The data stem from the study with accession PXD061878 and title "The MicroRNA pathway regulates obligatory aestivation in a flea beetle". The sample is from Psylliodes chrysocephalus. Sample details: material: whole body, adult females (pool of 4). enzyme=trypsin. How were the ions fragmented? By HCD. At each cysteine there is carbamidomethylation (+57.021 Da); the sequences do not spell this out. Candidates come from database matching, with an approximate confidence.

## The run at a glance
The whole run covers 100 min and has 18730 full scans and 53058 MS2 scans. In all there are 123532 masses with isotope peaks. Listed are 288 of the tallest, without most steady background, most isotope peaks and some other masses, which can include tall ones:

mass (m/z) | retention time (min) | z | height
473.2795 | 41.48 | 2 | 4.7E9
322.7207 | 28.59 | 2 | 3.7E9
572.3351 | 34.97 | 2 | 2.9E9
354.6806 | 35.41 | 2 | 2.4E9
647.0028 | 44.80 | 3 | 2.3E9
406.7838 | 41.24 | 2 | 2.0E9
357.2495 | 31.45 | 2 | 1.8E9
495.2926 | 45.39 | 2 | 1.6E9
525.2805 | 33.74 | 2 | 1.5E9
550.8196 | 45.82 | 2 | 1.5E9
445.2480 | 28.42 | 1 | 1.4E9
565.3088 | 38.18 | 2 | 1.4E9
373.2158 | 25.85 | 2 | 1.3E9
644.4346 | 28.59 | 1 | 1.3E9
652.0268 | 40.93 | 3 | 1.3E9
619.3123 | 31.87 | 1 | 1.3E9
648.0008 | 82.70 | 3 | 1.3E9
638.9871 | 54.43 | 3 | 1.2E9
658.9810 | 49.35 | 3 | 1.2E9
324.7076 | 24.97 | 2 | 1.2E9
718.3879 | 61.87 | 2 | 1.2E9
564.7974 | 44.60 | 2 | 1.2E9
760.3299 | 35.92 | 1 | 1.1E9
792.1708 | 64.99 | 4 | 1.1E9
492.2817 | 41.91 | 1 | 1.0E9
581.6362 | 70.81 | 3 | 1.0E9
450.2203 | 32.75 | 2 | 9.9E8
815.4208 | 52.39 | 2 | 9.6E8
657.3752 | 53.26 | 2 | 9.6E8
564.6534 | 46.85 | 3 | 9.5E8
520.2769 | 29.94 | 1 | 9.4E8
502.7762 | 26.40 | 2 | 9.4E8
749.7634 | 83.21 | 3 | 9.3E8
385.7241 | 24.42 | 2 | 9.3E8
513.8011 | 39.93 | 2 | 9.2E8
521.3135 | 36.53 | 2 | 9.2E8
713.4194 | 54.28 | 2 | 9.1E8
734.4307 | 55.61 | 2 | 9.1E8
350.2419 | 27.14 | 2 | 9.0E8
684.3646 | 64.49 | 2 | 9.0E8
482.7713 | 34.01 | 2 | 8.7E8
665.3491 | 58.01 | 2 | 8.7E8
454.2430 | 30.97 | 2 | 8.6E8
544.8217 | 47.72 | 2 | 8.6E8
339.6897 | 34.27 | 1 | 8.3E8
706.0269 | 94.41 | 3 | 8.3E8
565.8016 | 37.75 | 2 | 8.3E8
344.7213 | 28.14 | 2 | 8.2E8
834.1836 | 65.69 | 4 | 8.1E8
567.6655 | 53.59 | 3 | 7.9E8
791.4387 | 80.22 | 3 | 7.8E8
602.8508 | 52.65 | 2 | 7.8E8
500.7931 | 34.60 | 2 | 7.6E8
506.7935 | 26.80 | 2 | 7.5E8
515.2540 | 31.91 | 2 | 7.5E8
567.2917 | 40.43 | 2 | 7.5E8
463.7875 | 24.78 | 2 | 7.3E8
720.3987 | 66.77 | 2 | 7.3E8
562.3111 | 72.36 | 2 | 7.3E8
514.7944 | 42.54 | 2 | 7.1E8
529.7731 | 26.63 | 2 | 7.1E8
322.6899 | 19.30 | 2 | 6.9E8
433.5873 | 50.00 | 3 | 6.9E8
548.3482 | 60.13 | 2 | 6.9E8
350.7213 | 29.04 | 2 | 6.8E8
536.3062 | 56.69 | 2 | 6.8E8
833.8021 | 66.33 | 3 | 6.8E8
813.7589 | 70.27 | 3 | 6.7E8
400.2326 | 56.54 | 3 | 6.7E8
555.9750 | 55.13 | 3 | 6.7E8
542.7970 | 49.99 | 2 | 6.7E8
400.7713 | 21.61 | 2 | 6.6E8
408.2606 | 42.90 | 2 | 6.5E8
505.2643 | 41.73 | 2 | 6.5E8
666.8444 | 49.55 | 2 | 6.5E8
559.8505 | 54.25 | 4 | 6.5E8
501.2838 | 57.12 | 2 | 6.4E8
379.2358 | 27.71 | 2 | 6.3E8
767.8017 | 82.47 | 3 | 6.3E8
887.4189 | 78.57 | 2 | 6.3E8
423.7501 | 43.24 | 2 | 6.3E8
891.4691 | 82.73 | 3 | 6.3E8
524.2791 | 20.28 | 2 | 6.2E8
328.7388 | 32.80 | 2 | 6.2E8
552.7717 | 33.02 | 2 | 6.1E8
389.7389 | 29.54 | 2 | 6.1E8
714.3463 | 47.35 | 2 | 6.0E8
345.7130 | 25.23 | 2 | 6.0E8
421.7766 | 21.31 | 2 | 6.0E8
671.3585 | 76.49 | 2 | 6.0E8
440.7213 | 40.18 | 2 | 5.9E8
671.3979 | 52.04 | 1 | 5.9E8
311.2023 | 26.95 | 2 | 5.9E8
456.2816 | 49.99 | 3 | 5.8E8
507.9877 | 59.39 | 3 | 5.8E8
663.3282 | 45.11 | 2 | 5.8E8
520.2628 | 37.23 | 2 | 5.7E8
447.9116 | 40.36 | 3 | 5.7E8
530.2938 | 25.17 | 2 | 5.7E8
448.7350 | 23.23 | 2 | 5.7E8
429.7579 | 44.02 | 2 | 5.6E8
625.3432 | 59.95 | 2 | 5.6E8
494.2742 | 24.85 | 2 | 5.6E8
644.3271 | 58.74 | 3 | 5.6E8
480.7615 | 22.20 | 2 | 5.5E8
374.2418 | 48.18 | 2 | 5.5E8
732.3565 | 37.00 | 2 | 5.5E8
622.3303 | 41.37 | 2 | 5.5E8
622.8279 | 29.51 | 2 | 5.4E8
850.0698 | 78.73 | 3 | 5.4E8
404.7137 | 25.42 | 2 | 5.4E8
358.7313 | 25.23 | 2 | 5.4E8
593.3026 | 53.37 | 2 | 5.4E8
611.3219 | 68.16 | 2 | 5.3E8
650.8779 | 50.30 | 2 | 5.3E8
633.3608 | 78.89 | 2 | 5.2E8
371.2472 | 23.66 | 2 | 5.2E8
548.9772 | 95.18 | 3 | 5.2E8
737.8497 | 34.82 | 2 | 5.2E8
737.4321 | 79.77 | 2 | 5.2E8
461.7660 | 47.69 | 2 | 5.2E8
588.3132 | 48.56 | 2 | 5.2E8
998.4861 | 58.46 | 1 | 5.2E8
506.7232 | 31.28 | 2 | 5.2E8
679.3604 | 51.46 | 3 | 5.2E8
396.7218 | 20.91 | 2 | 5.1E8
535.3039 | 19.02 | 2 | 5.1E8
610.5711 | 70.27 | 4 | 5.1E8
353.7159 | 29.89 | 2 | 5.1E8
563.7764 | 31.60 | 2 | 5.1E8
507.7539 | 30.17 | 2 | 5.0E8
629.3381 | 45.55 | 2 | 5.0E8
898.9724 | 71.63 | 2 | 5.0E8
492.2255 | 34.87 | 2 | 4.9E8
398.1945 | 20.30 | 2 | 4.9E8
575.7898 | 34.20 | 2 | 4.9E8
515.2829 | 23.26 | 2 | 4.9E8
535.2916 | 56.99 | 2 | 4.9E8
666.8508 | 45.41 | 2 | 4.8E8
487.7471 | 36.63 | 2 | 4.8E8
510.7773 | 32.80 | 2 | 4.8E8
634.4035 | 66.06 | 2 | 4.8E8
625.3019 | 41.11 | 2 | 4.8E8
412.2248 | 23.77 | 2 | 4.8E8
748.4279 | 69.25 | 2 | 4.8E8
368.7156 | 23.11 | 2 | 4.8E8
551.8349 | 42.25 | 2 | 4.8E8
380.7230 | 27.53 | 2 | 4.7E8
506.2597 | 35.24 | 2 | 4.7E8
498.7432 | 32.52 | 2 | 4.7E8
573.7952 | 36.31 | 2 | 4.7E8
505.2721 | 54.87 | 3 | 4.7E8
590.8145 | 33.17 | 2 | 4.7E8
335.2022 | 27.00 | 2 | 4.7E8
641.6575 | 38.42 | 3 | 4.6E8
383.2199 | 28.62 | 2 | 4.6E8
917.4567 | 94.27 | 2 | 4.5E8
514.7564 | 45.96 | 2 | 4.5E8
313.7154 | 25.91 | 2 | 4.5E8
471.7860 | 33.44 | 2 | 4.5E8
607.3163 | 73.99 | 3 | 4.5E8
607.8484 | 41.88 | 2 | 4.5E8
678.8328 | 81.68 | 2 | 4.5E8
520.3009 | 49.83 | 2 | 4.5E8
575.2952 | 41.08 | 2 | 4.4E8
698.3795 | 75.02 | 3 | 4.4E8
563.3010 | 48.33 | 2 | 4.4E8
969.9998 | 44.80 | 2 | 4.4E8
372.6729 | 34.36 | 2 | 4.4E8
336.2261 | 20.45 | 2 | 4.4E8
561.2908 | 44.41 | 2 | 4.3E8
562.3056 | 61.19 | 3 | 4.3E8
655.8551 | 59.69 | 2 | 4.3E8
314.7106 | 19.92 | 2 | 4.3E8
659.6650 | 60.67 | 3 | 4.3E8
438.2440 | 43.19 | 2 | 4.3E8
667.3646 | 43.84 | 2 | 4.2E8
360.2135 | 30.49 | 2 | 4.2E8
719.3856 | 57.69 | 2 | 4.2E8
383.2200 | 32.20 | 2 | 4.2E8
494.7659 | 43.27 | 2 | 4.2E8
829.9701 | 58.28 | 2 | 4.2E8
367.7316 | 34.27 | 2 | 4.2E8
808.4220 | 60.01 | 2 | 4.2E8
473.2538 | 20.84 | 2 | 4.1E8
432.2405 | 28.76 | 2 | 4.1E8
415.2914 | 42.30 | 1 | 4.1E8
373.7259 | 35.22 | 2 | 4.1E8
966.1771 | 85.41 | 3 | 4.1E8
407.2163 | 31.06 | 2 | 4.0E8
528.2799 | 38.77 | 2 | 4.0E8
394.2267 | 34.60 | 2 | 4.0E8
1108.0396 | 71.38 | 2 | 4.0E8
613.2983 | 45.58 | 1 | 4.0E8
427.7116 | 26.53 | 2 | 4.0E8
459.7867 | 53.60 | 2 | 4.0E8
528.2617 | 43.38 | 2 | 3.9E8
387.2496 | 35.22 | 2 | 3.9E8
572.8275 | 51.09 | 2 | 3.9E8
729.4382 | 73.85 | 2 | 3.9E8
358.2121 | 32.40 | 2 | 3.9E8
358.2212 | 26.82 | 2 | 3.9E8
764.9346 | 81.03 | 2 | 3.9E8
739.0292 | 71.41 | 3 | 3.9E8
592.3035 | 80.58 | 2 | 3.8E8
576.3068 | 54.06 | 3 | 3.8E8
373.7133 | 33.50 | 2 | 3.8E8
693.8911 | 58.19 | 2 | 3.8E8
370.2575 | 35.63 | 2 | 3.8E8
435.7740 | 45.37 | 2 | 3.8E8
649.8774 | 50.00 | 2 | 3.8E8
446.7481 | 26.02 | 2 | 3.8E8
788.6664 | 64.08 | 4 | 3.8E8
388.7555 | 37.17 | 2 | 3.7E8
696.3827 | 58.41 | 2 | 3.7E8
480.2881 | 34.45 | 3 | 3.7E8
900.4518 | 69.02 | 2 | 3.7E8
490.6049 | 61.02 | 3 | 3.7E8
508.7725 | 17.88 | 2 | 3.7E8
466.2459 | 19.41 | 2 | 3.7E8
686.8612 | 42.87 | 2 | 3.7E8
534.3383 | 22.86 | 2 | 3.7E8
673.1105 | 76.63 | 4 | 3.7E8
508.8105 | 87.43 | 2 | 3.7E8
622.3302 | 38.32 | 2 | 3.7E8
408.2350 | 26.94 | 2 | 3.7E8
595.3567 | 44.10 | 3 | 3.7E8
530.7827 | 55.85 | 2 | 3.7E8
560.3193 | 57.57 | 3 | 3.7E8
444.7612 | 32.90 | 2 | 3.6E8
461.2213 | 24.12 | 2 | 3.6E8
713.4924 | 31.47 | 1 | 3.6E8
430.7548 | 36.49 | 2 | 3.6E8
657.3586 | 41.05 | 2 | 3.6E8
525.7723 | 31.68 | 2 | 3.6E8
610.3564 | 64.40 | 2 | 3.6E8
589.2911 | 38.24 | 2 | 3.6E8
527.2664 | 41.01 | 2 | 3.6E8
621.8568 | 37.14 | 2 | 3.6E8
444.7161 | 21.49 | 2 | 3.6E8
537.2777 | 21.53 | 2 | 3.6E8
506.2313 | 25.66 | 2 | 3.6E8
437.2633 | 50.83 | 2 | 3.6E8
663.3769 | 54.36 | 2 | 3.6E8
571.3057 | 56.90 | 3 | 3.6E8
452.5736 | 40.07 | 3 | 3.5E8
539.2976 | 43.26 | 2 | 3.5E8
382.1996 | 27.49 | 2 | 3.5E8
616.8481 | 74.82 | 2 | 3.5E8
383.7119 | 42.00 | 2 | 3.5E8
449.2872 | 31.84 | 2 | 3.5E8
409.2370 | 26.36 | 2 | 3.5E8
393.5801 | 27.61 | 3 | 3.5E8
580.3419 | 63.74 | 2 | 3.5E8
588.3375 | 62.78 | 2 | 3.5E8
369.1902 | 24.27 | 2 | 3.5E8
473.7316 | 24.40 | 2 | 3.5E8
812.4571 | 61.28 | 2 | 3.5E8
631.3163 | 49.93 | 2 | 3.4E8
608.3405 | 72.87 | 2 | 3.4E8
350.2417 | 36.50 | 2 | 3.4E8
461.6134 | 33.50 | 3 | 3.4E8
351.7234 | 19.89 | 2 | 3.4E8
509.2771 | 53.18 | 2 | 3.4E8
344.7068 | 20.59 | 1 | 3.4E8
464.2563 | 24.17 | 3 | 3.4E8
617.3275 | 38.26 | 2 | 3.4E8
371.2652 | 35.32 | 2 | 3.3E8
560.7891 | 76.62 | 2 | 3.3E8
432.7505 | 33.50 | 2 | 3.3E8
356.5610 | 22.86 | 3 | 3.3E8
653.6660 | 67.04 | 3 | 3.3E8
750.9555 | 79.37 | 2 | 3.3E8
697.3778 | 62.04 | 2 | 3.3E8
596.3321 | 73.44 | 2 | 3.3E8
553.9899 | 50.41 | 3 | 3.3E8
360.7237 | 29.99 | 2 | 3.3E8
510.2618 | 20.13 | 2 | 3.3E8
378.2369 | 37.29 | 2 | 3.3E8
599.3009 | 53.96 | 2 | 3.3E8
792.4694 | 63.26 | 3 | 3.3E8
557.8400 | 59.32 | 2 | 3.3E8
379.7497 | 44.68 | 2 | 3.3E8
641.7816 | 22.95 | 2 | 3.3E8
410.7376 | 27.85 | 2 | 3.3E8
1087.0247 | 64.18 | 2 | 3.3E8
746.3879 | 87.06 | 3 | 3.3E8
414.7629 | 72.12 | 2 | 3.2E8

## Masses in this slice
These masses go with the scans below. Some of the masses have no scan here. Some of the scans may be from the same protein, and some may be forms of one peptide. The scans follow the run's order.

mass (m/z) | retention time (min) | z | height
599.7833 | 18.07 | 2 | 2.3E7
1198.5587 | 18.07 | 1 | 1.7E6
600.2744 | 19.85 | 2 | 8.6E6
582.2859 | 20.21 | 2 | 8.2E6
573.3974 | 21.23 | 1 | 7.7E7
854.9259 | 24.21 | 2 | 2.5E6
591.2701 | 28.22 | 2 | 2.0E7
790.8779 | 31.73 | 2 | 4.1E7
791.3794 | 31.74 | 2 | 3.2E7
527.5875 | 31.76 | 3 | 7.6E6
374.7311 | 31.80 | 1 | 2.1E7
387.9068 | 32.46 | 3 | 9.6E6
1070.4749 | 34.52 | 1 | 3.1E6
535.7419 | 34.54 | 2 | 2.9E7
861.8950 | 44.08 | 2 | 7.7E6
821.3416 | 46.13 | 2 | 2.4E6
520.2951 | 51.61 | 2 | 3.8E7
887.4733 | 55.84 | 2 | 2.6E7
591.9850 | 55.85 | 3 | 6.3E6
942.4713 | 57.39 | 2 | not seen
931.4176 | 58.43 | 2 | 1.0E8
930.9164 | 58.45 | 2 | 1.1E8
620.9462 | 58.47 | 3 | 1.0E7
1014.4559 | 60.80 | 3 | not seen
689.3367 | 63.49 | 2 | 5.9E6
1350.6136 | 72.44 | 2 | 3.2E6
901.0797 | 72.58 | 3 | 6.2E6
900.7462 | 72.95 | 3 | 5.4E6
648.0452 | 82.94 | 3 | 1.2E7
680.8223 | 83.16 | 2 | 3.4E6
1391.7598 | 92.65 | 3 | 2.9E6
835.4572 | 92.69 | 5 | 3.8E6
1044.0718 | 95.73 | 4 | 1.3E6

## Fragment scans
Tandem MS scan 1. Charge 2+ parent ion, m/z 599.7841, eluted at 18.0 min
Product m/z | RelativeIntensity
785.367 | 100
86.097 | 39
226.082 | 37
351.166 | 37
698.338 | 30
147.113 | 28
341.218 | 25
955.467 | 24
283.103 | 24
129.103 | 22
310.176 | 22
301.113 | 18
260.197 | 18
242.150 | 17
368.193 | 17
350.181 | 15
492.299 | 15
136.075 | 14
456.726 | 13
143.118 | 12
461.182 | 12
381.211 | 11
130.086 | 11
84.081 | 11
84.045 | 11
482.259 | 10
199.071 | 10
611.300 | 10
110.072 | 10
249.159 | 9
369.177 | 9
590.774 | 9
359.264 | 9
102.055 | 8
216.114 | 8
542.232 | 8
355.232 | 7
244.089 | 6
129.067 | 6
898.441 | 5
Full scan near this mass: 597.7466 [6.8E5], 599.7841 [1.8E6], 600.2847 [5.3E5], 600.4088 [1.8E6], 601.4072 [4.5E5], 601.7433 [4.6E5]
First choice: ENGLSSETAYK
Chance of being right: 0.99
Close rivals: none in contention
Interpreted peaks:
147.113: y1+
310.176: y2+
381.211: y3+
482.259: y4+
611.300: y5+
698.338: y6+
785.367: y7+
898.441: y8+
955.467: y9+
244.089: b2+
301.113: b3+
129.103: y1-H2O+
130.086: y1-NH3+
226.082: b2-H2O+
283.103: b3-H2O+
102.055: a1+
590.774: p-H2O++
84.045: E-H2O immonium
84.081: K-NH3 immonium
86.097: L/I immonium
136.075: Y immonium

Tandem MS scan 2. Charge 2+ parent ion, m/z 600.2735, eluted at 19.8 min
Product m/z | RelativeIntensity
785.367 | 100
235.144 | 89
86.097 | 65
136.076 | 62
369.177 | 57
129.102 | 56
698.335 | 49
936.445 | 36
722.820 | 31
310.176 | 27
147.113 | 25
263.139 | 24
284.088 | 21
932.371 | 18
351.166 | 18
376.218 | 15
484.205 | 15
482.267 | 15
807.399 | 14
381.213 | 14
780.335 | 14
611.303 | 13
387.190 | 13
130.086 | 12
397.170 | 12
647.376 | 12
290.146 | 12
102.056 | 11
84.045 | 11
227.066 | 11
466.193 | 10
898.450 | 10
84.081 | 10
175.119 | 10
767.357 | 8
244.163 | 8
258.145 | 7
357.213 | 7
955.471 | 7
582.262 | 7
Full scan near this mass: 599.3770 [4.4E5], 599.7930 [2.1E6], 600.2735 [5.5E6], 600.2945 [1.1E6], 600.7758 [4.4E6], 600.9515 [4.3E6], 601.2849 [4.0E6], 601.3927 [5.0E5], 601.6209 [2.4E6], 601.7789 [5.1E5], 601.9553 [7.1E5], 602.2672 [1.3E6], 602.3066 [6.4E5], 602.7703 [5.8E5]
Against scan 1, the neutral mass is about 0.98 Da heavier. Shared peaks include that scan's y1+, y2+, y3+, y5+, y6+, y7+, y8+ and y9+.
First choice: EN(deam)GLSSETAYK
Chance of being right: 0.98
Close rivals: none in contention
Interpreted peaks:
147.113: y1+
310.176: y2+
381.213: y3+
611.303: y5+
698.335: y6+
785.367: y7+
898.450: y8+
955.471: y9+
129.102: y1-H2O+
130.086: y1-NH3+
767.357: y7-H2O+
227.066: b2-H2O+
284.088: b3-H2O+
397.170: b4-H2O+
484.205: b5-H2O+
102.056: a1+
258.145: int(GLS)
84.045: E-H2O immonium
84.081: K-NH3 immonium
86.097: L/I immonium
136.076: Y immonium

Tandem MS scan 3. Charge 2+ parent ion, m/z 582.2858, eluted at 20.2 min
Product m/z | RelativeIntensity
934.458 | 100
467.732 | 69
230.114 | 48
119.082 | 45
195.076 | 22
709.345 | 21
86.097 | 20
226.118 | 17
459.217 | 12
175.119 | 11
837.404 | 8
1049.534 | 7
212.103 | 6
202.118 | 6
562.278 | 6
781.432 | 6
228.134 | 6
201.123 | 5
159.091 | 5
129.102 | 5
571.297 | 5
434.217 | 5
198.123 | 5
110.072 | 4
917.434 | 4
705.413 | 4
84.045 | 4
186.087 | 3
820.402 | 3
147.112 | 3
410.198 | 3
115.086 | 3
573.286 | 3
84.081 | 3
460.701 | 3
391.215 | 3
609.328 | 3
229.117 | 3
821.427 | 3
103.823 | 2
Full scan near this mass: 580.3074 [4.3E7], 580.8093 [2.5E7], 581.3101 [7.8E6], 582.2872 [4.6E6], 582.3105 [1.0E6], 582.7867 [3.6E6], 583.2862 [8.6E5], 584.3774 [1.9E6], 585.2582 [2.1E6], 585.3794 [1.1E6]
First choice: TQPQFQQMR
Chance of being right: 0.99
Close rivals: none in contention
Interpreted peaks:
175.119: y1+
434.217: y3+
562.278: y4+
709.345: y5+
837.404: y6+
934.458: y7+
467.732: y7++
230.114: b2+
917.434: y7-NH3+
459.217: y7-NH3++
212.103: b2-H2O+
202.118: a2+
198.123: int(QP-CO)
226.118: int(QP)
84.045: Q-NH3 immonium

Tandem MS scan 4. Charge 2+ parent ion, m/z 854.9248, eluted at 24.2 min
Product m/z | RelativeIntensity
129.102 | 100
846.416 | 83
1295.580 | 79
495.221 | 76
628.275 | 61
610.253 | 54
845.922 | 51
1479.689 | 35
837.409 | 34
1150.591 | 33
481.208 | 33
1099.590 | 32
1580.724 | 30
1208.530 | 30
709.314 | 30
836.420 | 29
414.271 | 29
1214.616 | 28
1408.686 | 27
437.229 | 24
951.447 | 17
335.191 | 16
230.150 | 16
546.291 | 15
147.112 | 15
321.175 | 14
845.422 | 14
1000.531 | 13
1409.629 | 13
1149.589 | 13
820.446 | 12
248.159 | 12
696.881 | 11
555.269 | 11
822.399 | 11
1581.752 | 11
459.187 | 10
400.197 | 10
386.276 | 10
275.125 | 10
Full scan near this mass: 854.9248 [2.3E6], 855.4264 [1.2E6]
First choice: KTALSEQELVDCSTK
Chance of being right: 0.99
Close rivals: none in contention
Interpreted peaks:
147.112: y1+
248.159: y2+
335.191: y3+
495.221: y4+
610.253: y5+
709.314: y6+
822.399: y7+
951.447: y8+
1208.530: y10+
1295.580: y11+
1408.686: y12+
1479.689: y13+
1580.724: y14+
230.150: b2+
414.271: b4+
1000.531: b9+
1099.590: b10+
1214.616: b11+
129.102: y1-H2O+
386.276: a4+
845.922: p-H2O++
846.416: p-NH3++

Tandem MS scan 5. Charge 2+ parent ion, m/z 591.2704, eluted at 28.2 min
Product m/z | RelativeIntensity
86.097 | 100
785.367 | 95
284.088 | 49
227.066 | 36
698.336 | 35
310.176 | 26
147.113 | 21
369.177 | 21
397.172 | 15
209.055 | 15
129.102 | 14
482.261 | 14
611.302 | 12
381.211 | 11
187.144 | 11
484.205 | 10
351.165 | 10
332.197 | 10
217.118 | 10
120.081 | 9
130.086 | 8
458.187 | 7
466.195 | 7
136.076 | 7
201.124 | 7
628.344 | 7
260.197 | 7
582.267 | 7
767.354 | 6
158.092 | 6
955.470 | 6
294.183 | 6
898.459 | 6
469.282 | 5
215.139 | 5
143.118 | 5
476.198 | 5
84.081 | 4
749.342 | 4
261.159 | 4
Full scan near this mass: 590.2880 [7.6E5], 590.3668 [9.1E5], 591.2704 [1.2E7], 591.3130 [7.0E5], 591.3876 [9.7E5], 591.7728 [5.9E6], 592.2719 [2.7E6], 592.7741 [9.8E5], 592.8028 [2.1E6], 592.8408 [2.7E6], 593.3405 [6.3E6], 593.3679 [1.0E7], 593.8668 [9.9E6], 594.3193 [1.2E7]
Against scan 1, this peptide measures about 17.03 Da lighter. Recurring here: scan 1's y2+, y3+, y4+, y5+, y6+, y7+, y8+ and y9+. Moved by the same mass: that scan's b2+ to 227.066, b3+ to 284.088.
First choice: EN(-nh3)GLSSETAYK
Chance of being right: 0.75
Close rivals: none in contention
Interpreted peaks:
147.113: y1+
310.176: y2+
381.211: y3+
482.261: y4+
611.302: y5+
698.336: y6+
785.367: y7+
898.459: y8+
955.470: y9+
227.066: b2+
284.088: b3+
397.172: b4+
484.205: b5+
129.102: y1-H2O+
130.086: y1-NH3+
767.354: y7-H2O+
209.055: b2-H2O+
466.195: b5-H2O+
369.177: a4+
582.267: p-H2O++
201.124: int(LS)
84.081: K-NH3 immonium
86.097: L/I immonium
136.076: Y immonium

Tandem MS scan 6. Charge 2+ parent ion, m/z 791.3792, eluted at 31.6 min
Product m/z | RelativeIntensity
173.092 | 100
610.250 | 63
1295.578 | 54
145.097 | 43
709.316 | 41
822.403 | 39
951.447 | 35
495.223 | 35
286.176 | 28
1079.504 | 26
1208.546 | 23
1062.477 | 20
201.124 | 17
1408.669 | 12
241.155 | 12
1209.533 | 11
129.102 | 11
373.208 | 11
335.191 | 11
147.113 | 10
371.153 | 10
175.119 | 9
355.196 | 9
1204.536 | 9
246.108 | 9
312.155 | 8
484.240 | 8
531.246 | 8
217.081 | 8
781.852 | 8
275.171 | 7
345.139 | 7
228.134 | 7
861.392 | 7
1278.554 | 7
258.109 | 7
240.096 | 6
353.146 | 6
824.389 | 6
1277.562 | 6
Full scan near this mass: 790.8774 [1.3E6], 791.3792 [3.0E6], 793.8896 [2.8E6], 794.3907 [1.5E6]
First choice: TALSEQELVDCSTK picked at isotope +1
Chance of being right: 0.99
Close rivals: none in contention
Interpreted peaks:
147.113: y1+
335.191: y3+
495.223: y4+
610.250: y5+
709.316: y6+
822.403: y7+
951.447: y8+
1079.504: y9+
1208.546: y10+
1295.578: y11+
1408.669: y12+
173.092: b2+
286.176: b3+
373.208: b4+
129.102: y1-H2O+
1062.477: y9-NH3+
531.246: y9-H2O++
1277.562: y11-H2O+
1278.554: y11-NH3+
355.196: b4-H2O+
484.240: b5-H2O+
145.097: a2+
201.124: int(LS)
217.081: int(SE)
240.096: int(EQ-H2O)
258.109: int(EQ)
345.139: int(SEQ)

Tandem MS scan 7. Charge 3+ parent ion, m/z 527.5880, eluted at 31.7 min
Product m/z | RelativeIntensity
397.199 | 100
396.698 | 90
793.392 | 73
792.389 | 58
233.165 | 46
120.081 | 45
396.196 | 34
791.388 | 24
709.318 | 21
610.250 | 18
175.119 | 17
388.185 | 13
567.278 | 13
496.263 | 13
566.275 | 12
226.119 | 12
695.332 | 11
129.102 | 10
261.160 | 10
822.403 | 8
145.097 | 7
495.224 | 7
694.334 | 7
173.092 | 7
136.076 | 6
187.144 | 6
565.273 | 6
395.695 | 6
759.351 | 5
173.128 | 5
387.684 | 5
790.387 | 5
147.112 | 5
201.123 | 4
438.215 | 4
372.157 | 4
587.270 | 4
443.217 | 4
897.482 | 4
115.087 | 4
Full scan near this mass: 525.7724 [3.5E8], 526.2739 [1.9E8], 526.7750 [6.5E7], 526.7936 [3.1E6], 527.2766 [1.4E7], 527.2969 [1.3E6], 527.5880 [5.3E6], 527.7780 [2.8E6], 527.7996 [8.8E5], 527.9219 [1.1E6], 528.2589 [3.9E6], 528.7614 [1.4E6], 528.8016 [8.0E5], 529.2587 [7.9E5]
Relative to scan 4, the neutral mass is about 128.09 Da lighter. The peaks in common include that scan's y1+, y4+, y5+, y6+ and y7+.
First choice: TALSEQELVDCSTK
Chance of being right: 0.90
Close rivals: none in contention
Interpreted peaks:
147.112: y1+
495.224: y4+
610.250: y5+
709.318: y6+
822.403: y7+
173.092: b2+
759.351: b7+
129.102: y1-H2O+
145.097: a2+

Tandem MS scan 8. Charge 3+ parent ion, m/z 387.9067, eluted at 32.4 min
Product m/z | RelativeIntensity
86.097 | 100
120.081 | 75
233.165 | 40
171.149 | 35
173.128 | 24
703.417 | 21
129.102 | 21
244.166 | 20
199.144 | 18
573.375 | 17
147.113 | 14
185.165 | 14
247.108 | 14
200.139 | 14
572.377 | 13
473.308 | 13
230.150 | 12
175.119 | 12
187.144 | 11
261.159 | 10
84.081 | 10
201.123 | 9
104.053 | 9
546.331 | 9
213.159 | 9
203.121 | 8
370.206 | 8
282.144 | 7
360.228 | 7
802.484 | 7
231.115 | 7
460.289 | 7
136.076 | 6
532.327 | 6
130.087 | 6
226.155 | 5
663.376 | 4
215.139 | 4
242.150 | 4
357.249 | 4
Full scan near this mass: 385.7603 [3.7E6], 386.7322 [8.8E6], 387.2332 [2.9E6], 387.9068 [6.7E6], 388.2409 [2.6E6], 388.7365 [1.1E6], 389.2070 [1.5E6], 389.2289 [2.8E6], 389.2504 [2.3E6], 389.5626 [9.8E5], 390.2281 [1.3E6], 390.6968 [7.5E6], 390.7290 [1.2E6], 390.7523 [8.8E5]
First choice: FIVVMVTKPK
Chance of being right: 0.99
Close rivals: none in contention
Interpreted peaks:
147.113: y1+
244.166: y2+
473.308: y4+
572.377: y5+
703.417: y6+
802.484: y7+
261.159: b2+
360.228: b3+
129.102: y1-H2O+
130.087: y1-NH3+
226.155: y2-H2O+
233.165: a2+
171.149: int(VV-CO)
173.128: int(VT-CO)
185.165: int(IV-CO)
199.144: int(VV)
201.123: int(VT)
203.121: int(VM-CO)
213.159: int(IV)
230.150: int(TK)
231.115: int(VM)
84.081: K-NH3 immonium
86.097: L/I immonium
104.053: M immonium
120.081: F immonium

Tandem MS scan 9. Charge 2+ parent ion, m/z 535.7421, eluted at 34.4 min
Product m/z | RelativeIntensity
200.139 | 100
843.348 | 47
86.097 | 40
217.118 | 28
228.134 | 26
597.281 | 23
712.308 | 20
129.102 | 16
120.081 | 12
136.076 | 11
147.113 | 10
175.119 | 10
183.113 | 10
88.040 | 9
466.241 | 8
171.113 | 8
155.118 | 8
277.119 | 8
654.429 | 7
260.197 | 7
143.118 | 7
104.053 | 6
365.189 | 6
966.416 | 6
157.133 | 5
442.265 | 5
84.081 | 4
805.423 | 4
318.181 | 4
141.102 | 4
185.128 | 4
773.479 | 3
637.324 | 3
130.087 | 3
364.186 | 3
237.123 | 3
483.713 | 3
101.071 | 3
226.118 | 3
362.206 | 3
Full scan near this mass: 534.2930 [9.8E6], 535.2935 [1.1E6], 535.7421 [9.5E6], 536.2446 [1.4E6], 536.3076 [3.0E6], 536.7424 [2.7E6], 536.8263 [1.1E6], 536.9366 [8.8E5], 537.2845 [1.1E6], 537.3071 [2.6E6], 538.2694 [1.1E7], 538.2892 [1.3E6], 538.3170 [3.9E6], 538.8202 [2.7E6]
First choice: NIMDMGYAR
Chance of being right: 0.99
Close rivals: none in contention
Interpreted peaks:
175.119: y1+
466.241: y4+
597.281: y5+
712.308: y6+
843.348: y7+
228.134: b2+
200.139: a2+
86.097: L/I immonium
88.040: D immonium
104.053: M immonium
136.076: Y immonium

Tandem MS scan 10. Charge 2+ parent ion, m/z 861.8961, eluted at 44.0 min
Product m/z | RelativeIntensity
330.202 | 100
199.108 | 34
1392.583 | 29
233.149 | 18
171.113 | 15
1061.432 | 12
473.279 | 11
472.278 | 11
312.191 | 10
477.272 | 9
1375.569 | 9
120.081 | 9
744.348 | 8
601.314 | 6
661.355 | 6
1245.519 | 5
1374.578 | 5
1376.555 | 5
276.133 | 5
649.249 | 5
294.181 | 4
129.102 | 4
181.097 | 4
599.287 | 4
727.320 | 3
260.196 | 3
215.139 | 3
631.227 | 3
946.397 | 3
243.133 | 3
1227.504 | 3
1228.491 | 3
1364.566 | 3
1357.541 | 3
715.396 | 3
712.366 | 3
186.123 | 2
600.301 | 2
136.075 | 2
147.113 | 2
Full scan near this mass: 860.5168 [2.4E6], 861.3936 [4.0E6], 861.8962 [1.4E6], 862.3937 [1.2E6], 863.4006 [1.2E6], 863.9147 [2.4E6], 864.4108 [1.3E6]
First choice: GKNQCGVSDDPSFPTL picked at isotope +1
Chance of being right: 0.90
Close rivals: none in contention
Interpreted peaks:
233.149: y2+
330.202: y3+
477.272: y4+
661.355: y6+
186.123: b2+
744.348: b7+
946.397: b9+
1061.432: b10+
1245.519: b12+
1392.583: b13+
215.139: y2-H2O+
312.191: y3-H2O+
727.320: b7-NH3+
1227.504: b12-H2O+
1228.491: b12-NH3+
1374.578: b13-H2O+
1375.569: b13-NH3+
171.113: int(PT-CO)
181.097: int(PT-H2O)
199.108: int(PT)
120.081: F immonium

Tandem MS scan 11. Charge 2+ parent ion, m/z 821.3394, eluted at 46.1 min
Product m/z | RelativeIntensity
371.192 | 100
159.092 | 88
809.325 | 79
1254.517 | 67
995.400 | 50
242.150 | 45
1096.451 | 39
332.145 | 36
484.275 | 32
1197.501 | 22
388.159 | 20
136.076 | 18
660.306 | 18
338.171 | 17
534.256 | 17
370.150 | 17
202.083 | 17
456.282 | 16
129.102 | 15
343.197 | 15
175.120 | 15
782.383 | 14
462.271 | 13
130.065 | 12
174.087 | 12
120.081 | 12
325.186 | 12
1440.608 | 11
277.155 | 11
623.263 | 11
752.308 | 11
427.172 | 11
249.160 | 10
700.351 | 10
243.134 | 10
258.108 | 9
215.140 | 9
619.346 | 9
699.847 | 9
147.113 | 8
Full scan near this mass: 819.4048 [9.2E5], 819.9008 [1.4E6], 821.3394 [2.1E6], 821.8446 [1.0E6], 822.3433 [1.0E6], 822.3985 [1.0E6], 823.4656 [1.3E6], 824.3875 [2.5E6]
First choice: NSWGTTWGED(-h2o)GYMR
Chance of being right: 0.85
Close rivals: none in contention
Interpreted peaks:
175.120: y1+
623.263: y5+
752.308: y6+
809.325: y7+
995.400: y8+
1096.451: y9+
1197.501: y10+
1254.517: y11+
1440.608: y12+
202.083: b2+
388.159: b3+
370.150: b3-H2O+
427.172: b4-H2O+
174.087: a2+
136.076: Y immonium
159.092: W immonium

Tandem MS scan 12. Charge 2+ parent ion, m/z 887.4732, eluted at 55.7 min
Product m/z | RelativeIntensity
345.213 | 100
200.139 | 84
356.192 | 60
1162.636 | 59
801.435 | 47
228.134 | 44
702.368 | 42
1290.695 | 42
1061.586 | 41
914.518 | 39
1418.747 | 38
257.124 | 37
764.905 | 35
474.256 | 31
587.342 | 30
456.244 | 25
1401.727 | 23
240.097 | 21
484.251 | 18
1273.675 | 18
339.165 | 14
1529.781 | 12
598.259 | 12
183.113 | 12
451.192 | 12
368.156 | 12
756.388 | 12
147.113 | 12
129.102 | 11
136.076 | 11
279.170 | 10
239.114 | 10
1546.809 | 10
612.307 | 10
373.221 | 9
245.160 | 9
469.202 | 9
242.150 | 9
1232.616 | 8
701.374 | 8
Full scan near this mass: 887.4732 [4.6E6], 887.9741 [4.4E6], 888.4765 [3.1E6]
First choice: NLQQQTFIVDIEPTK
Chance of being right: 0.99
Close rivals: none in contention
Interpreted peaks:
147.113: y1+
345.213: y3+
474.256: y4+
587.342: y5+
702.368: y6+
801.435: y7+
914.518: y8+
1061.586: y9+
1162.636: y10+
1290.695: y11+
1418.747: y12+
1546.809: y13+
228.134: b2+
356.192: b3+
484.251: b4+
612.307: b5+
129.102: y1-H2O+
456.244: y4-H2O+
1273.675: y11-NH3+
1401.727: y12-NH3+
1529.781: y13-NH3+
764.905: y13-H2O++
339.165: b3-NH3+
200.139: a2+
242.150: int(LQ)
257.124: int(QQ)

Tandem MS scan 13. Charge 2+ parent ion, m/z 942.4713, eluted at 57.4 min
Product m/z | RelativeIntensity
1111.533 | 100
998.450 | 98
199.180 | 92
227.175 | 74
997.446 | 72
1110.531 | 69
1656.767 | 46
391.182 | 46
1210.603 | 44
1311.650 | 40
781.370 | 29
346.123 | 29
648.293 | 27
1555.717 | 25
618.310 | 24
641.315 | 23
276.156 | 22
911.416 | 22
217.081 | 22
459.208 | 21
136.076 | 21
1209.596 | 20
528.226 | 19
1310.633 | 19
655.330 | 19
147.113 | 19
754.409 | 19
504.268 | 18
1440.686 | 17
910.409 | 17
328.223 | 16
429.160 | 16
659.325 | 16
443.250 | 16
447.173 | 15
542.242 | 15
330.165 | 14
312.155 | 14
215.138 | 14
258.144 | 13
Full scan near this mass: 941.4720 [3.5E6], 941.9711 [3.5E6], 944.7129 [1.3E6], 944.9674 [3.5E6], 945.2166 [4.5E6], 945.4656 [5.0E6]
First choice: ILTDETVLSEYNIDEK picked at isotope +2
Chance of being right: 0.99
Close rivals: none in contention
Interpreted peaks:
147.113: y1+
276.156: y2+
391.182: y3+
504.268: y4+
618.310: y5+
781.370: y6+
910.409: y7+
997.446: y8+
1110.531: y9+
1209.596: y10+
227.175: b2+
328.223: b3+
443.250: b4+
258.144: y2-H2O+
655.330: b6-H2O+
199.180: a2+
215.138: int(LT)
217.081: int(TD)
312.155: int(LTD-H2O)
330.165: int(LTD)
346.123: int(TDE)
447.173: int(TDET)
459.208: int(LTDE)
136.076: Y immonium
911.416: y7+ isotope
998.450: y8+ isotope
1111.533: y9+ isotope
1210.603: y10+ isotope

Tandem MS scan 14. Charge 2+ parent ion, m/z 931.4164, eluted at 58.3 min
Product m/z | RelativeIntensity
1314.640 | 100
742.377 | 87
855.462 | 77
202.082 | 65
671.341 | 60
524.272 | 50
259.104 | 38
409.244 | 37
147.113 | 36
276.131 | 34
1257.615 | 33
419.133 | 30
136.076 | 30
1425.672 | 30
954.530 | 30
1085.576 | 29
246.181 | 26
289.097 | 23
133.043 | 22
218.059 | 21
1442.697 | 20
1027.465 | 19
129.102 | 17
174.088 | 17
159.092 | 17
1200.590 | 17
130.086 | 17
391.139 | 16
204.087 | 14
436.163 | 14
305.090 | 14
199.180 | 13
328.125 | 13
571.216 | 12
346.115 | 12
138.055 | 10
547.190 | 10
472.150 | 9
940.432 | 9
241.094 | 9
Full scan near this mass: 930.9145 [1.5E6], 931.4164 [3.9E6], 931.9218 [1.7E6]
First choice: NSGCQGGDMVLAFDYVK picked at isotope +1
Chance of being right: 0.99
Close rivals: none in contention
Interpreted peaks:
147.113: y1+
246.181: y2+
409.244: y3+
524.272: y4+
671.341: y5+
742.377: y6+
855.462: y7+
954.530: y8+
1085.576: y9+
1200.590: y10+
1257.615: y11+
1314.640: y12+
1442.697: y13+
202.082: b2+
259.104: b3+
419.133: b4+
547.190: b5+
129.102: y1-H2O+
130.086: y1-NH3+
1425.672: y13-NH3+
241.094: b3-H2O+
174.088: a2+
391.139: a4+
218.059: int(GC)
289.097: int(CQ)
305.090: int(SGC)
346.115: int(GCQ)
133.043: C(cam) immonium
136.076: Y immonium

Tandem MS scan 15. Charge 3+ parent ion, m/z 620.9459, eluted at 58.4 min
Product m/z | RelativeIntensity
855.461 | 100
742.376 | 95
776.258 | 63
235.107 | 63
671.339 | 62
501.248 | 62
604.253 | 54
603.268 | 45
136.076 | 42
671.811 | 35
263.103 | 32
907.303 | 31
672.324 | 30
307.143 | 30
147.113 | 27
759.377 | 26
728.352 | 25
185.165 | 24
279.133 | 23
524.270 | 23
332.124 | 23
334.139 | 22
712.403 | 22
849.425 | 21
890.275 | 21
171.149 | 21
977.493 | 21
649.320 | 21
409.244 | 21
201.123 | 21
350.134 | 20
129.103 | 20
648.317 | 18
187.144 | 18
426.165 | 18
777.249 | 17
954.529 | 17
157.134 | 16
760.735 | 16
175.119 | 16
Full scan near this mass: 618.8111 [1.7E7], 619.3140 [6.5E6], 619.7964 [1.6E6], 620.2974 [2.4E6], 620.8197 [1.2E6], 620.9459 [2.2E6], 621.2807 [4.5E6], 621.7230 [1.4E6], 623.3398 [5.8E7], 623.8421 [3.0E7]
First choice: NSGCQGGDMVLAFDYVK
Chance of being right: 0.99
Close rivals: none in contention
Interpreted peaks:
147.113: y1+
409.244: y3+
524.270: y4+
671.339: y5+
742.376: y6+
855.461: y7+
954.529: y8+
776.258: b8+
907.303: b9+
129.103: y1-H2O+
890.275: b9-NH3+
235.107: int(FD-CO)
263.103: int(FD)
334.139: int(AFD)
426.165: int(FDY)
136.076: Y immonium

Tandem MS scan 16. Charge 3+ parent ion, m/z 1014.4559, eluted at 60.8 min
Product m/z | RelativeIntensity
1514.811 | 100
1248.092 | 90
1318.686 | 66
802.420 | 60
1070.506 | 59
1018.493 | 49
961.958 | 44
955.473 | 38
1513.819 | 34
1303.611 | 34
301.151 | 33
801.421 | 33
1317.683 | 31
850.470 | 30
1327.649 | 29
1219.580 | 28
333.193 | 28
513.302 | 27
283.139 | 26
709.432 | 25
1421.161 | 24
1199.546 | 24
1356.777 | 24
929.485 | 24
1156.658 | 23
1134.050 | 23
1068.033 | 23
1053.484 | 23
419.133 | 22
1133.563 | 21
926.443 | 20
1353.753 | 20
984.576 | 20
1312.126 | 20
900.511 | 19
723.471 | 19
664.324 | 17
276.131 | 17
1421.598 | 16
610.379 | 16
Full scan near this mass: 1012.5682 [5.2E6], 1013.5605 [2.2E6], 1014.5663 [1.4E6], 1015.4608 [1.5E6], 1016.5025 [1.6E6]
First choice: NSGCQGGDMVLAFDYVKEN(deam)GLSSETAYK
Chance of being right: 0.90
Close rivals: none in contention
Interpreted peaks:
955.473: y9+
1070.506: y10+
1199.546: y11+
1327.649: y12+
664.324: y12++
926.443: y16++
961.958: y17++
1018.493: y18++
1068.033: y19++
1133.563: y20++
1219.580: y22++
1248.092: y23++
1312.126: y24++
419.133: b4+
1053.484: y10-NH3+
1303.611: y24-NH3++

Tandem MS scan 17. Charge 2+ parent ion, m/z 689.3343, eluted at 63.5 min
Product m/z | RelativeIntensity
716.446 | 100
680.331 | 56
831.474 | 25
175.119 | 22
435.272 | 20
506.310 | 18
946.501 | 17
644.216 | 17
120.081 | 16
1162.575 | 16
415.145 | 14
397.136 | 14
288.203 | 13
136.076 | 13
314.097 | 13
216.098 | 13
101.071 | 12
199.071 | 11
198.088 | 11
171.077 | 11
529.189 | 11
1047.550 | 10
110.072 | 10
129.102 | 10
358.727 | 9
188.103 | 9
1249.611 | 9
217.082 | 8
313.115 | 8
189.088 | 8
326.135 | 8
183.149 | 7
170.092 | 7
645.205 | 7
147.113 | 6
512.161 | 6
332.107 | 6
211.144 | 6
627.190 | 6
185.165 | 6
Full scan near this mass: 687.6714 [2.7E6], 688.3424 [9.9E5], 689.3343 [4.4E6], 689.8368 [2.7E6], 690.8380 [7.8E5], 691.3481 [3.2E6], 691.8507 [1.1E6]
First choice: QSDTDDPLAFLR
Chance of being right: 0.99
Close rivals: none in contention
Interpreted peaks:
175.119: y1+
288.203: y2+
435.272: y3+
506.310: y4+
716.446: y6+
358.727: y6++
831.474: y7+
946.501: y8+
1047.550: y9+
1162.575: y10+
1249.611: y11+
216.098: b2+
198.088: b2-H2O+
199.071: b2-NH3+
313.115: b3-H2O+
314.097: b3-NH3+
415.145: b4-NH3+
529.189: b5-H2O+
644.216: b6-H2O+
645.205: b6-NH3+
101.071: a1+
188.103: a2+
680.331: p-H2O++
183.149: int(PL-CO)
189.088: int(DT-CO)
211.144: int(PL)
217.082: int(DT)
332.107: int(DTD)
120.081: F immonium

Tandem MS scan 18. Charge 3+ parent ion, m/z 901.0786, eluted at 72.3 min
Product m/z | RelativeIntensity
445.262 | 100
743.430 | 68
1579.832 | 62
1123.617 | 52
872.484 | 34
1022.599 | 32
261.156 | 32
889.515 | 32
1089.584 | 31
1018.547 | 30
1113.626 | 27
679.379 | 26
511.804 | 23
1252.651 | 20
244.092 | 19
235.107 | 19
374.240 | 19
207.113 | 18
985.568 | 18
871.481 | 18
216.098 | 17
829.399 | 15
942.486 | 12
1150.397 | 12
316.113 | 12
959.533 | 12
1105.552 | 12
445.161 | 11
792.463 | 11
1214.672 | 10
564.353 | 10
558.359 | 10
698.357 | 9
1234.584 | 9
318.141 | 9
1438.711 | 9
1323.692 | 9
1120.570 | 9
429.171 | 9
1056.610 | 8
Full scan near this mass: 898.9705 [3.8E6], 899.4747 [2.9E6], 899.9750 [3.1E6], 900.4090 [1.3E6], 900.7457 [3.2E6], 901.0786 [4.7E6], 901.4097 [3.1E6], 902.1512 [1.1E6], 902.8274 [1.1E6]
First choice: DQGQCGSCWAFSTTGALEGQLAINK picked at isotope +2
Chance of being right: 0.99
Close rivals: none in contention
Interpreted peaks:
261.156: y2+
374.240: y3+
558.359: y5+
743.430: y7+
872.484: y8+
985.568: y9+
1056.610: y10+
1113.626: y11+
1214.672: y12+
244.092: b2+
429.171: b4+
1150.397: b10+
216.098: a2+

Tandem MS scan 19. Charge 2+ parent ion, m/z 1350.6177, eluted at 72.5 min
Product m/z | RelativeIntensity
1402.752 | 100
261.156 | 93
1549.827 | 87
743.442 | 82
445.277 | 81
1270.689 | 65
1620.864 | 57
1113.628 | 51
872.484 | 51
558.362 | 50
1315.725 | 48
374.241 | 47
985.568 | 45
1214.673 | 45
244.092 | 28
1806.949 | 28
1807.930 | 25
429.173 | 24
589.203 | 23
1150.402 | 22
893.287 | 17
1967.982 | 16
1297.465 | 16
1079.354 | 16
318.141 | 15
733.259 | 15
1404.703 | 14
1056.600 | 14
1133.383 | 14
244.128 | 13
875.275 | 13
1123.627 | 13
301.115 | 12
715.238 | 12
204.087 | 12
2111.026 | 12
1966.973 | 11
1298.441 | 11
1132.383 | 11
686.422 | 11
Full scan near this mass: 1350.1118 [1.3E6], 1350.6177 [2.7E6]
First choice: DQGQCGSCWAFSTTGALEGQLAINK picked at isotope +1
Chance of being right: 0.99
Close rivals: none in contention
Interpreted peaks:
261.156: y2+
374.241: y3+
445.277: y4+
558.362: y5+
686.422: y6+
743.442: y7+
872.484: y8+
985.568: y9+
1056.600: y10+
1113.628: y11+
1214.673: y12+
1315.725: y13+
1402.752: y14+
1549.827: y15+
1620.864: y16+
1806.949: y17+
1966.973: y18+
2111.026: y20+
244.092: b2+
301.115: b3+
429.173: b4+
589.203: b5+
733.259: b7+
893.287: b8+
1079.354: b9+
1150.402: b10+
1297.465: b11+
244.128: y2-NH3+
715.238: b7-H2O+
875.275: b8-H2O+
1132.383: b10-H2O+
1133.383: b10-NH3+
1967.982: y18+ isotope

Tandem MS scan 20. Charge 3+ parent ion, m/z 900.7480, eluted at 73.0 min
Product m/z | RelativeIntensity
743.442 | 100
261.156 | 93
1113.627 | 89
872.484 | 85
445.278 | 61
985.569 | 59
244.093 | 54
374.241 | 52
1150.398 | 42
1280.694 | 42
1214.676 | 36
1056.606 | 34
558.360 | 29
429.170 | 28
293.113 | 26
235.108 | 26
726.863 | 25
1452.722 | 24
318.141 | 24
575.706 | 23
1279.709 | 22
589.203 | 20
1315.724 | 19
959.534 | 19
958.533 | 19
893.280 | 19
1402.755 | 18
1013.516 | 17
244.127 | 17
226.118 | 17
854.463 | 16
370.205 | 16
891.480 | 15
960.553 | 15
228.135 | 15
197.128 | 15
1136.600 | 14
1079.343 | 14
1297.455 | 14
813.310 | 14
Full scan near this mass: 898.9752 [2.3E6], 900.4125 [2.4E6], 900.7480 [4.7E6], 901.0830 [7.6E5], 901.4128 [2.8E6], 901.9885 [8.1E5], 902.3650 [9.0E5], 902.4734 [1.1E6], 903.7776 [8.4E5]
First choice: DQGQCGSCWAFSTTGALEGQLAINK picked at isotope +1
Chance of being right: 0.99
Close rivals: none in contention
Interpreted peaks:
261.156: y2+
374.241: y3+
445.278: y4+
558.360: y5+
743.442: y7+
872.484: y8+
985.569: y9+
1056.606: y10+
1113.627: y11+
1214.676: y12+
1315.724: y13+
1402.755: y14+
244.093: b2+
429.170: b4+
589.203: b5+
893.280: b8+
1150.398: b10+
244.127: y2-NH3+
228.135: int(IN)
235.108: int(FS)

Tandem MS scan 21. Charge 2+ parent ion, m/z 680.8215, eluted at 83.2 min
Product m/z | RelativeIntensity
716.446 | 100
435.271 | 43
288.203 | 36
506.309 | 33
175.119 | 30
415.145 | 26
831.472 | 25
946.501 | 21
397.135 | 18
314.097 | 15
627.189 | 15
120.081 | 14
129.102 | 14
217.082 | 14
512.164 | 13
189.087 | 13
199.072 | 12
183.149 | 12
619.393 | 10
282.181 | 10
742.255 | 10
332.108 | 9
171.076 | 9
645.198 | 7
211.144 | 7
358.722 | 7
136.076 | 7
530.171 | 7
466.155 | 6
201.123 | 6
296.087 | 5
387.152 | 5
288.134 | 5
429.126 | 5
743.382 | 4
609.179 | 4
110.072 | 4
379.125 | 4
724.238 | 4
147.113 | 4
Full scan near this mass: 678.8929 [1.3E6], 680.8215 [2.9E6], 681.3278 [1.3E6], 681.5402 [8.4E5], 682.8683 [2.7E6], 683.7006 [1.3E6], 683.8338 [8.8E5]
Compared with scan 17, this peptide measures about 17.03 Da lighter. Recurring here: that scan's y1+, y2+, y3+, y4+, y6+, y6++, y7+ and y8+. Shifted by that mass: scan 17's b2+ to 199.072.
First choice: (pyro)-QSDTDDPLAFLR
Chance of being right: 0.99
Close rivals: none in contention
Interpreted peaks:
175.119: y1+
288.203: y2+
435.271: y3+
506.309: y4+
619.393: y5+
716.446: y6+
358.722: y6++
831.472: y7+
946.501: y8+
199.072: b2+
314.097: b3+
415.145: b4+
530.171: b5+
645.198: b6+
742.255: b7+
296.087: b3-H2O+
397.135: b4-H2O+
512.164: b5-H2O+
627.189: b6-H2O+
724.238: b7-H2O+
171.076: a2+
387.152: a4+
183.149: int(PL-CO)
189.087: int(DT-CO)
211.144: int(PL)
217.082: int(DT)
282.181: int(PLA)
332.108: int(DTD)
120.081: F immonium

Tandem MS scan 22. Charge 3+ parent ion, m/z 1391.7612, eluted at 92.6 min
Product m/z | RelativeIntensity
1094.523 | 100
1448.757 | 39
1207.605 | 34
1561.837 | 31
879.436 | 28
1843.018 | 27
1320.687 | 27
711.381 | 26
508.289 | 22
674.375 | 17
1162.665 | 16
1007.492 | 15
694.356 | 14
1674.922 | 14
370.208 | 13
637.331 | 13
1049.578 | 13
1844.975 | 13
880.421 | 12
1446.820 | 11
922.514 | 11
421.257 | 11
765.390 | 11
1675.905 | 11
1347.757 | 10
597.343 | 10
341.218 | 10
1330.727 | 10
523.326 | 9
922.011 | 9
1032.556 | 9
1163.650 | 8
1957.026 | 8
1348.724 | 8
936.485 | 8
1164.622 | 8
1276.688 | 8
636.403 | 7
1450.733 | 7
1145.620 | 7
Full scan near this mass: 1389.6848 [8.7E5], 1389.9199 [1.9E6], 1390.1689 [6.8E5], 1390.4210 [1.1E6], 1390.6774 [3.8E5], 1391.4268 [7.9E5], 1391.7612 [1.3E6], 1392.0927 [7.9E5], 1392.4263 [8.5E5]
First choice: QVIQQNPQLLNAVLQQIGQTNPALLQLISQNQESFVR picked at isotope +2
Chance of being right: 0.95
Close rivals: none in contention
Interpreted peaks:
421.257: y3+
508.289: y4+
637.331: y5+
765.390: y6+
879.436: y7+
1007.492: y8+
1094.523: y9+
1207.605: y10+
1320.687: y11+
1448.757: y12+
1561.837: y13+
1674.922: y14+
1843.018: y16+
922.011: y16++
1957.026: y17+
341.218: b3+
597.343: b5+
711.381: b6+
936.485: b8+
1049.578: b9+
1162.665: b10+
1276.688: b11+
1347.757: b12+
1446.820: b13+
694.356: b6-NH3+
1032.556: b9-NH3+
1145.620: b10-NH3+
1330.727: b12-NH3+
370.208: int(IQQ)
523.326: int(PALLQ)
922.514: y16++ isotope

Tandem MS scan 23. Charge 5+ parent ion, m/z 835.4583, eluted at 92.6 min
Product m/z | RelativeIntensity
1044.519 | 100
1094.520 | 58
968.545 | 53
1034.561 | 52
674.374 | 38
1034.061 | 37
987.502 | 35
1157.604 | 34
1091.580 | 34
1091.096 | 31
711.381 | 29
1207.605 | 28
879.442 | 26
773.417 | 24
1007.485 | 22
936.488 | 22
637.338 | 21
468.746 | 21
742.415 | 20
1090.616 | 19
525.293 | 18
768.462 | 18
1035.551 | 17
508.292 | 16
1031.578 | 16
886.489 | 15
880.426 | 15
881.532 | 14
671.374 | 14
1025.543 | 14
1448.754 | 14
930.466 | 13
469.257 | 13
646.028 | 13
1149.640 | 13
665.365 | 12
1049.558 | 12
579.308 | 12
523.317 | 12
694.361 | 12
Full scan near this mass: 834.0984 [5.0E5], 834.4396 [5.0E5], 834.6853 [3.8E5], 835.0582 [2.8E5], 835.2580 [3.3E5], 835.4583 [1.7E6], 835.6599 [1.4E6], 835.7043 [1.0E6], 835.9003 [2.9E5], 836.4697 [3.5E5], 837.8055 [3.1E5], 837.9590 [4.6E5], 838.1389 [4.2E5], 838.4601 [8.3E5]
First choice: QVIQQNPQLLNAVLQQIGQTNPALLQLISQNQESFVR picked at isotope +2
Chance of being right: 0.65
Close rivals: QVIQQNPQLLNAVLQQIGQTN(deam)PALLQLISQNQESFVR picked at isotope +1 (prob. 0.10)
A deamidated peptide is hard to tell from a heavier isotope of the unmodified one.
Interpreted peaks (first sequence):
508.292: y4+
637.338: y5+
879.442: y7+
1007.485: y8+
1094.520: y9+
1207.605: y10+
1448.754: y12+
711.381: b6+
936.488: b8+
1049.558: b9+
694.361: b6-NH3+
1031.578: b9-H2O+

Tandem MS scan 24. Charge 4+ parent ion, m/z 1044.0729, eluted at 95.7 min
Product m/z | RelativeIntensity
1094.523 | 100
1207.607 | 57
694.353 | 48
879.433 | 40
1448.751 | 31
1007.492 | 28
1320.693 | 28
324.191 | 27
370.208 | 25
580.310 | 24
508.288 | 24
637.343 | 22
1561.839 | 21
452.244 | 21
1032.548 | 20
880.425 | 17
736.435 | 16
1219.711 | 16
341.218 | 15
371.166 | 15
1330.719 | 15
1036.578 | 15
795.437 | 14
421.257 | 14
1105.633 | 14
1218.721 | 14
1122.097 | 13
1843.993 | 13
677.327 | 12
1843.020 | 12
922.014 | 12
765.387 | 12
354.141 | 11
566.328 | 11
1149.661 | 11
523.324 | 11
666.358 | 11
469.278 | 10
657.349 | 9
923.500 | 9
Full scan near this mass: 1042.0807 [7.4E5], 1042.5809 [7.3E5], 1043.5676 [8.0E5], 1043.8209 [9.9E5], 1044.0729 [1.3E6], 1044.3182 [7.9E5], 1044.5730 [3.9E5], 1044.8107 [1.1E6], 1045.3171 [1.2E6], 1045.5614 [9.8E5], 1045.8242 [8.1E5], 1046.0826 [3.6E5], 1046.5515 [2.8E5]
First choice: QVIQQNPQLLNAVLQQIGQTNPALLQLISQNQESFVR picked at isotope +2
Chance of being right: 0.80
Close rivals: none in contention
Interpreted peaks:
421.257: y3+
508.288: y4+
765.387: y6+
879.433: y7+
1007.492: y8+
1094.523: y9+
1207.607: y10+
1320.693: y11+
1448.751: y12+
1561.839: y13+
1843.020: y16+
922.014: y16++
1122.097: y20++
341.218: b3+
469.278: b4+
324.191: b3-NH3+
580.310: b5-NH3+
694.353: b6-NH3+
1032.548: b9-NH3+
1330.719: b12-NH3+
370.208: int(IQQ)
371.166: int(QQN)
523.324: int(PALLQ)
566.328: int(PQLLN)

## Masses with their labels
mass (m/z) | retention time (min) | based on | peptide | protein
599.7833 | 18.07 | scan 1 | ENGLSSETAYK | Uncharacterized protein (A0A9P0CHE6)
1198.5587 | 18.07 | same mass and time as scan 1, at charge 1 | ENGLSSETAYK | Uncharacterized protein (A0A9P0CHE6)
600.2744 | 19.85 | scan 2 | EN(deam)GLSSETAYK | Uncharacterized protein (A0A9P0CHE6)
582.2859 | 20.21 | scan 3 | TQPQFQQMR | UV excision repair protein RAD23 (A0A9P0D8S6)
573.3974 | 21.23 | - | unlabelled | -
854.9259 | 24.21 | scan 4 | KTALSEQELVDCSTK | Uncharacterized protein (A0A9P0CHE6)
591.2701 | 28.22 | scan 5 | EN(-nh3)GLSSETAYK (uncertain) | Uncharacterized protein (A0A9P0CHE6), if the peptide is right
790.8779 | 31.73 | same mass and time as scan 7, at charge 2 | TALSEQELVDCSTK | Uncharacterized protein (A0A9P0CHE6)
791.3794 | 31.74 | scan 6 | TALSEQELVDCSTK picked at isotope +1 | Uncharacterized protein (A0A9P0CHE6)
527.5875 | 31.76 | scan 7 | TALSEQELVDCSTK | Uncharacterized protein (A0A9P0CHE6)
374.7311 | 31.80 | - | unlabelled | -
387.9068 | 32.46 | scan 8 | FIVVMVTKPK | UV excision repair protein RAD23 (A0A9P0D8S6)
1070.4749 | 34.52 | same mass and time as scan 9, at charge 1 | NIMDMGYAR | UV excision repair protein RAD23 (A0A9P0D8S6)
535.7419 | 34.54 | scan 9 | NIMDMGYAR | UV excision repair protein RAD23 (A0A9P0D8S6)
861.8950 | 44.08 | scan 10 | GKNQCGVSDDPSFPTL picked at isotope +1 | Uncharacterized protein (A0A9P0CHE6)
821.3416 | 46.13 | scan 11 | NSWGTTWGED(-h2o)GYMR | Uncharacterized protein (A0A9P0CHE6)
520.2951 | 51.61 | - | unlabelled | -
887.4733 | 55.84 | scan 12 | NLQQQTFIVDIEPTK | UV excision repair protein RAD23 (A0A9P0D8S6)
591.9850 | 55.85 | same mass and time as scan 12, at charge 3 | NLQQQTFIVDIEPTK | UV excision repair protein RAD23 (A0A9P0D8S6)
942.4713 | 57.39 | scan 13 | ILTDETVLSEYNIDEK picked at isotope +2 | UV excision repair protein RAD23 (A0A9P0D8S6)
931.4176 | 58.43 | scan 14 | NSGCQGGDMVLAFDYVK picked at isotope +1 | Uncharacterized protein (A0A9P0CHE6)
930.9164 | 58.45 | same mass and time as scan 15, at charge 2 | NSGCQGGDMVLAFDYVK | Uncharacterized protein (A0A9P0CHE6)
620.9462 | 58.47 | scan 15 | NSGCQGGDMVLAFDYVK | Uncharacterized protein (A0A9P0CHE6)
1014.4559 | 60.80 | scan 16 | NSGCQGGDMVLAFDYVKEN(deam)GLSSETAYK | Uncharacterized protein (A0A9P0CHE6)
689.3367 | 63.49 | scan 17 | QSDTDDPLAFLR | UV excision repair protein RAD23 (A0A9P0D8S6)
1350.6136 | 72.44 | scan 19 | DQGQCGSCWAFSTTGALEGQLAINK picked at isotope +1 | Uncharacterized protein (A0A9P0CHE6)
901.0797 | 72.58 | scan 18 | DQGQCGSCWAFSTTGALEGQLAINK picked at isotope +2 | Uncharacterized protein (A0A9P0CHE6)
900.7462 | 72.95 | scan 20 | DQGQCGSCWAFSTTGALEGQLAINK picked at isotope +1 | Uncharacterized protein (A0A9P0CHE6)
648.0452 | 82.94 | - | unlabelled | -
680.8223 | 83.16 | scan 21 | (pyro)-QSDTDDPLAFLR | UV excision repair protein RAD23 (A0A9P0D8S6)
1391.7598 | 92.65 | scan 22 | QVIQQNPQLLNAVLQQIGQTNPALLQLISQNQESFVR picked at isotope +2 | UV excision repair protein RAD23 (A0A9P0D8S6)
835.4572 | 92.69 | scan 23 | QVIQQNPQLLNAVLQQIGQTNPALLQLISQNQESFVR picked at isotope +2 (uncertain) | UV excision repair protein RAD23 (A0A9P0D8S6), if the peptide is right
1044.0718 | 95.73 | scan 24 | QVIQQNPQLLNAVLQQIGQTNPALLQLISQNQESFVR picked at isotope +2 (uncertain) | UV excision repair protein RAD23 (A0A9P0D8S6), if the peptide is right

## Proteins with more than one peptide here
- Scans 1, 2, 4, 6, 7, 10, 11, 14, 15, 16, 18, 19 and 20: 8 peptides of Uncharacterized protein (PSYICH_LOCUS68, A0A9P0CHE6). These scans cover residues 125-149, 152-194, 287-300 and 304-319 of its 319 residues. Scan 5 may belong here too.
- Scans 3, 8, 9, 12, 13, 17, 21 and 22: 7 peptides of UV excision repair protein RAD23 (PSYICH_LOCUS12371, A0A9P0D8S6). These scans cover residues 7-21, 51-66, 68-77, 150-158 and 205-262 of its 348 residues. Scans 23 and 24 may belong here too.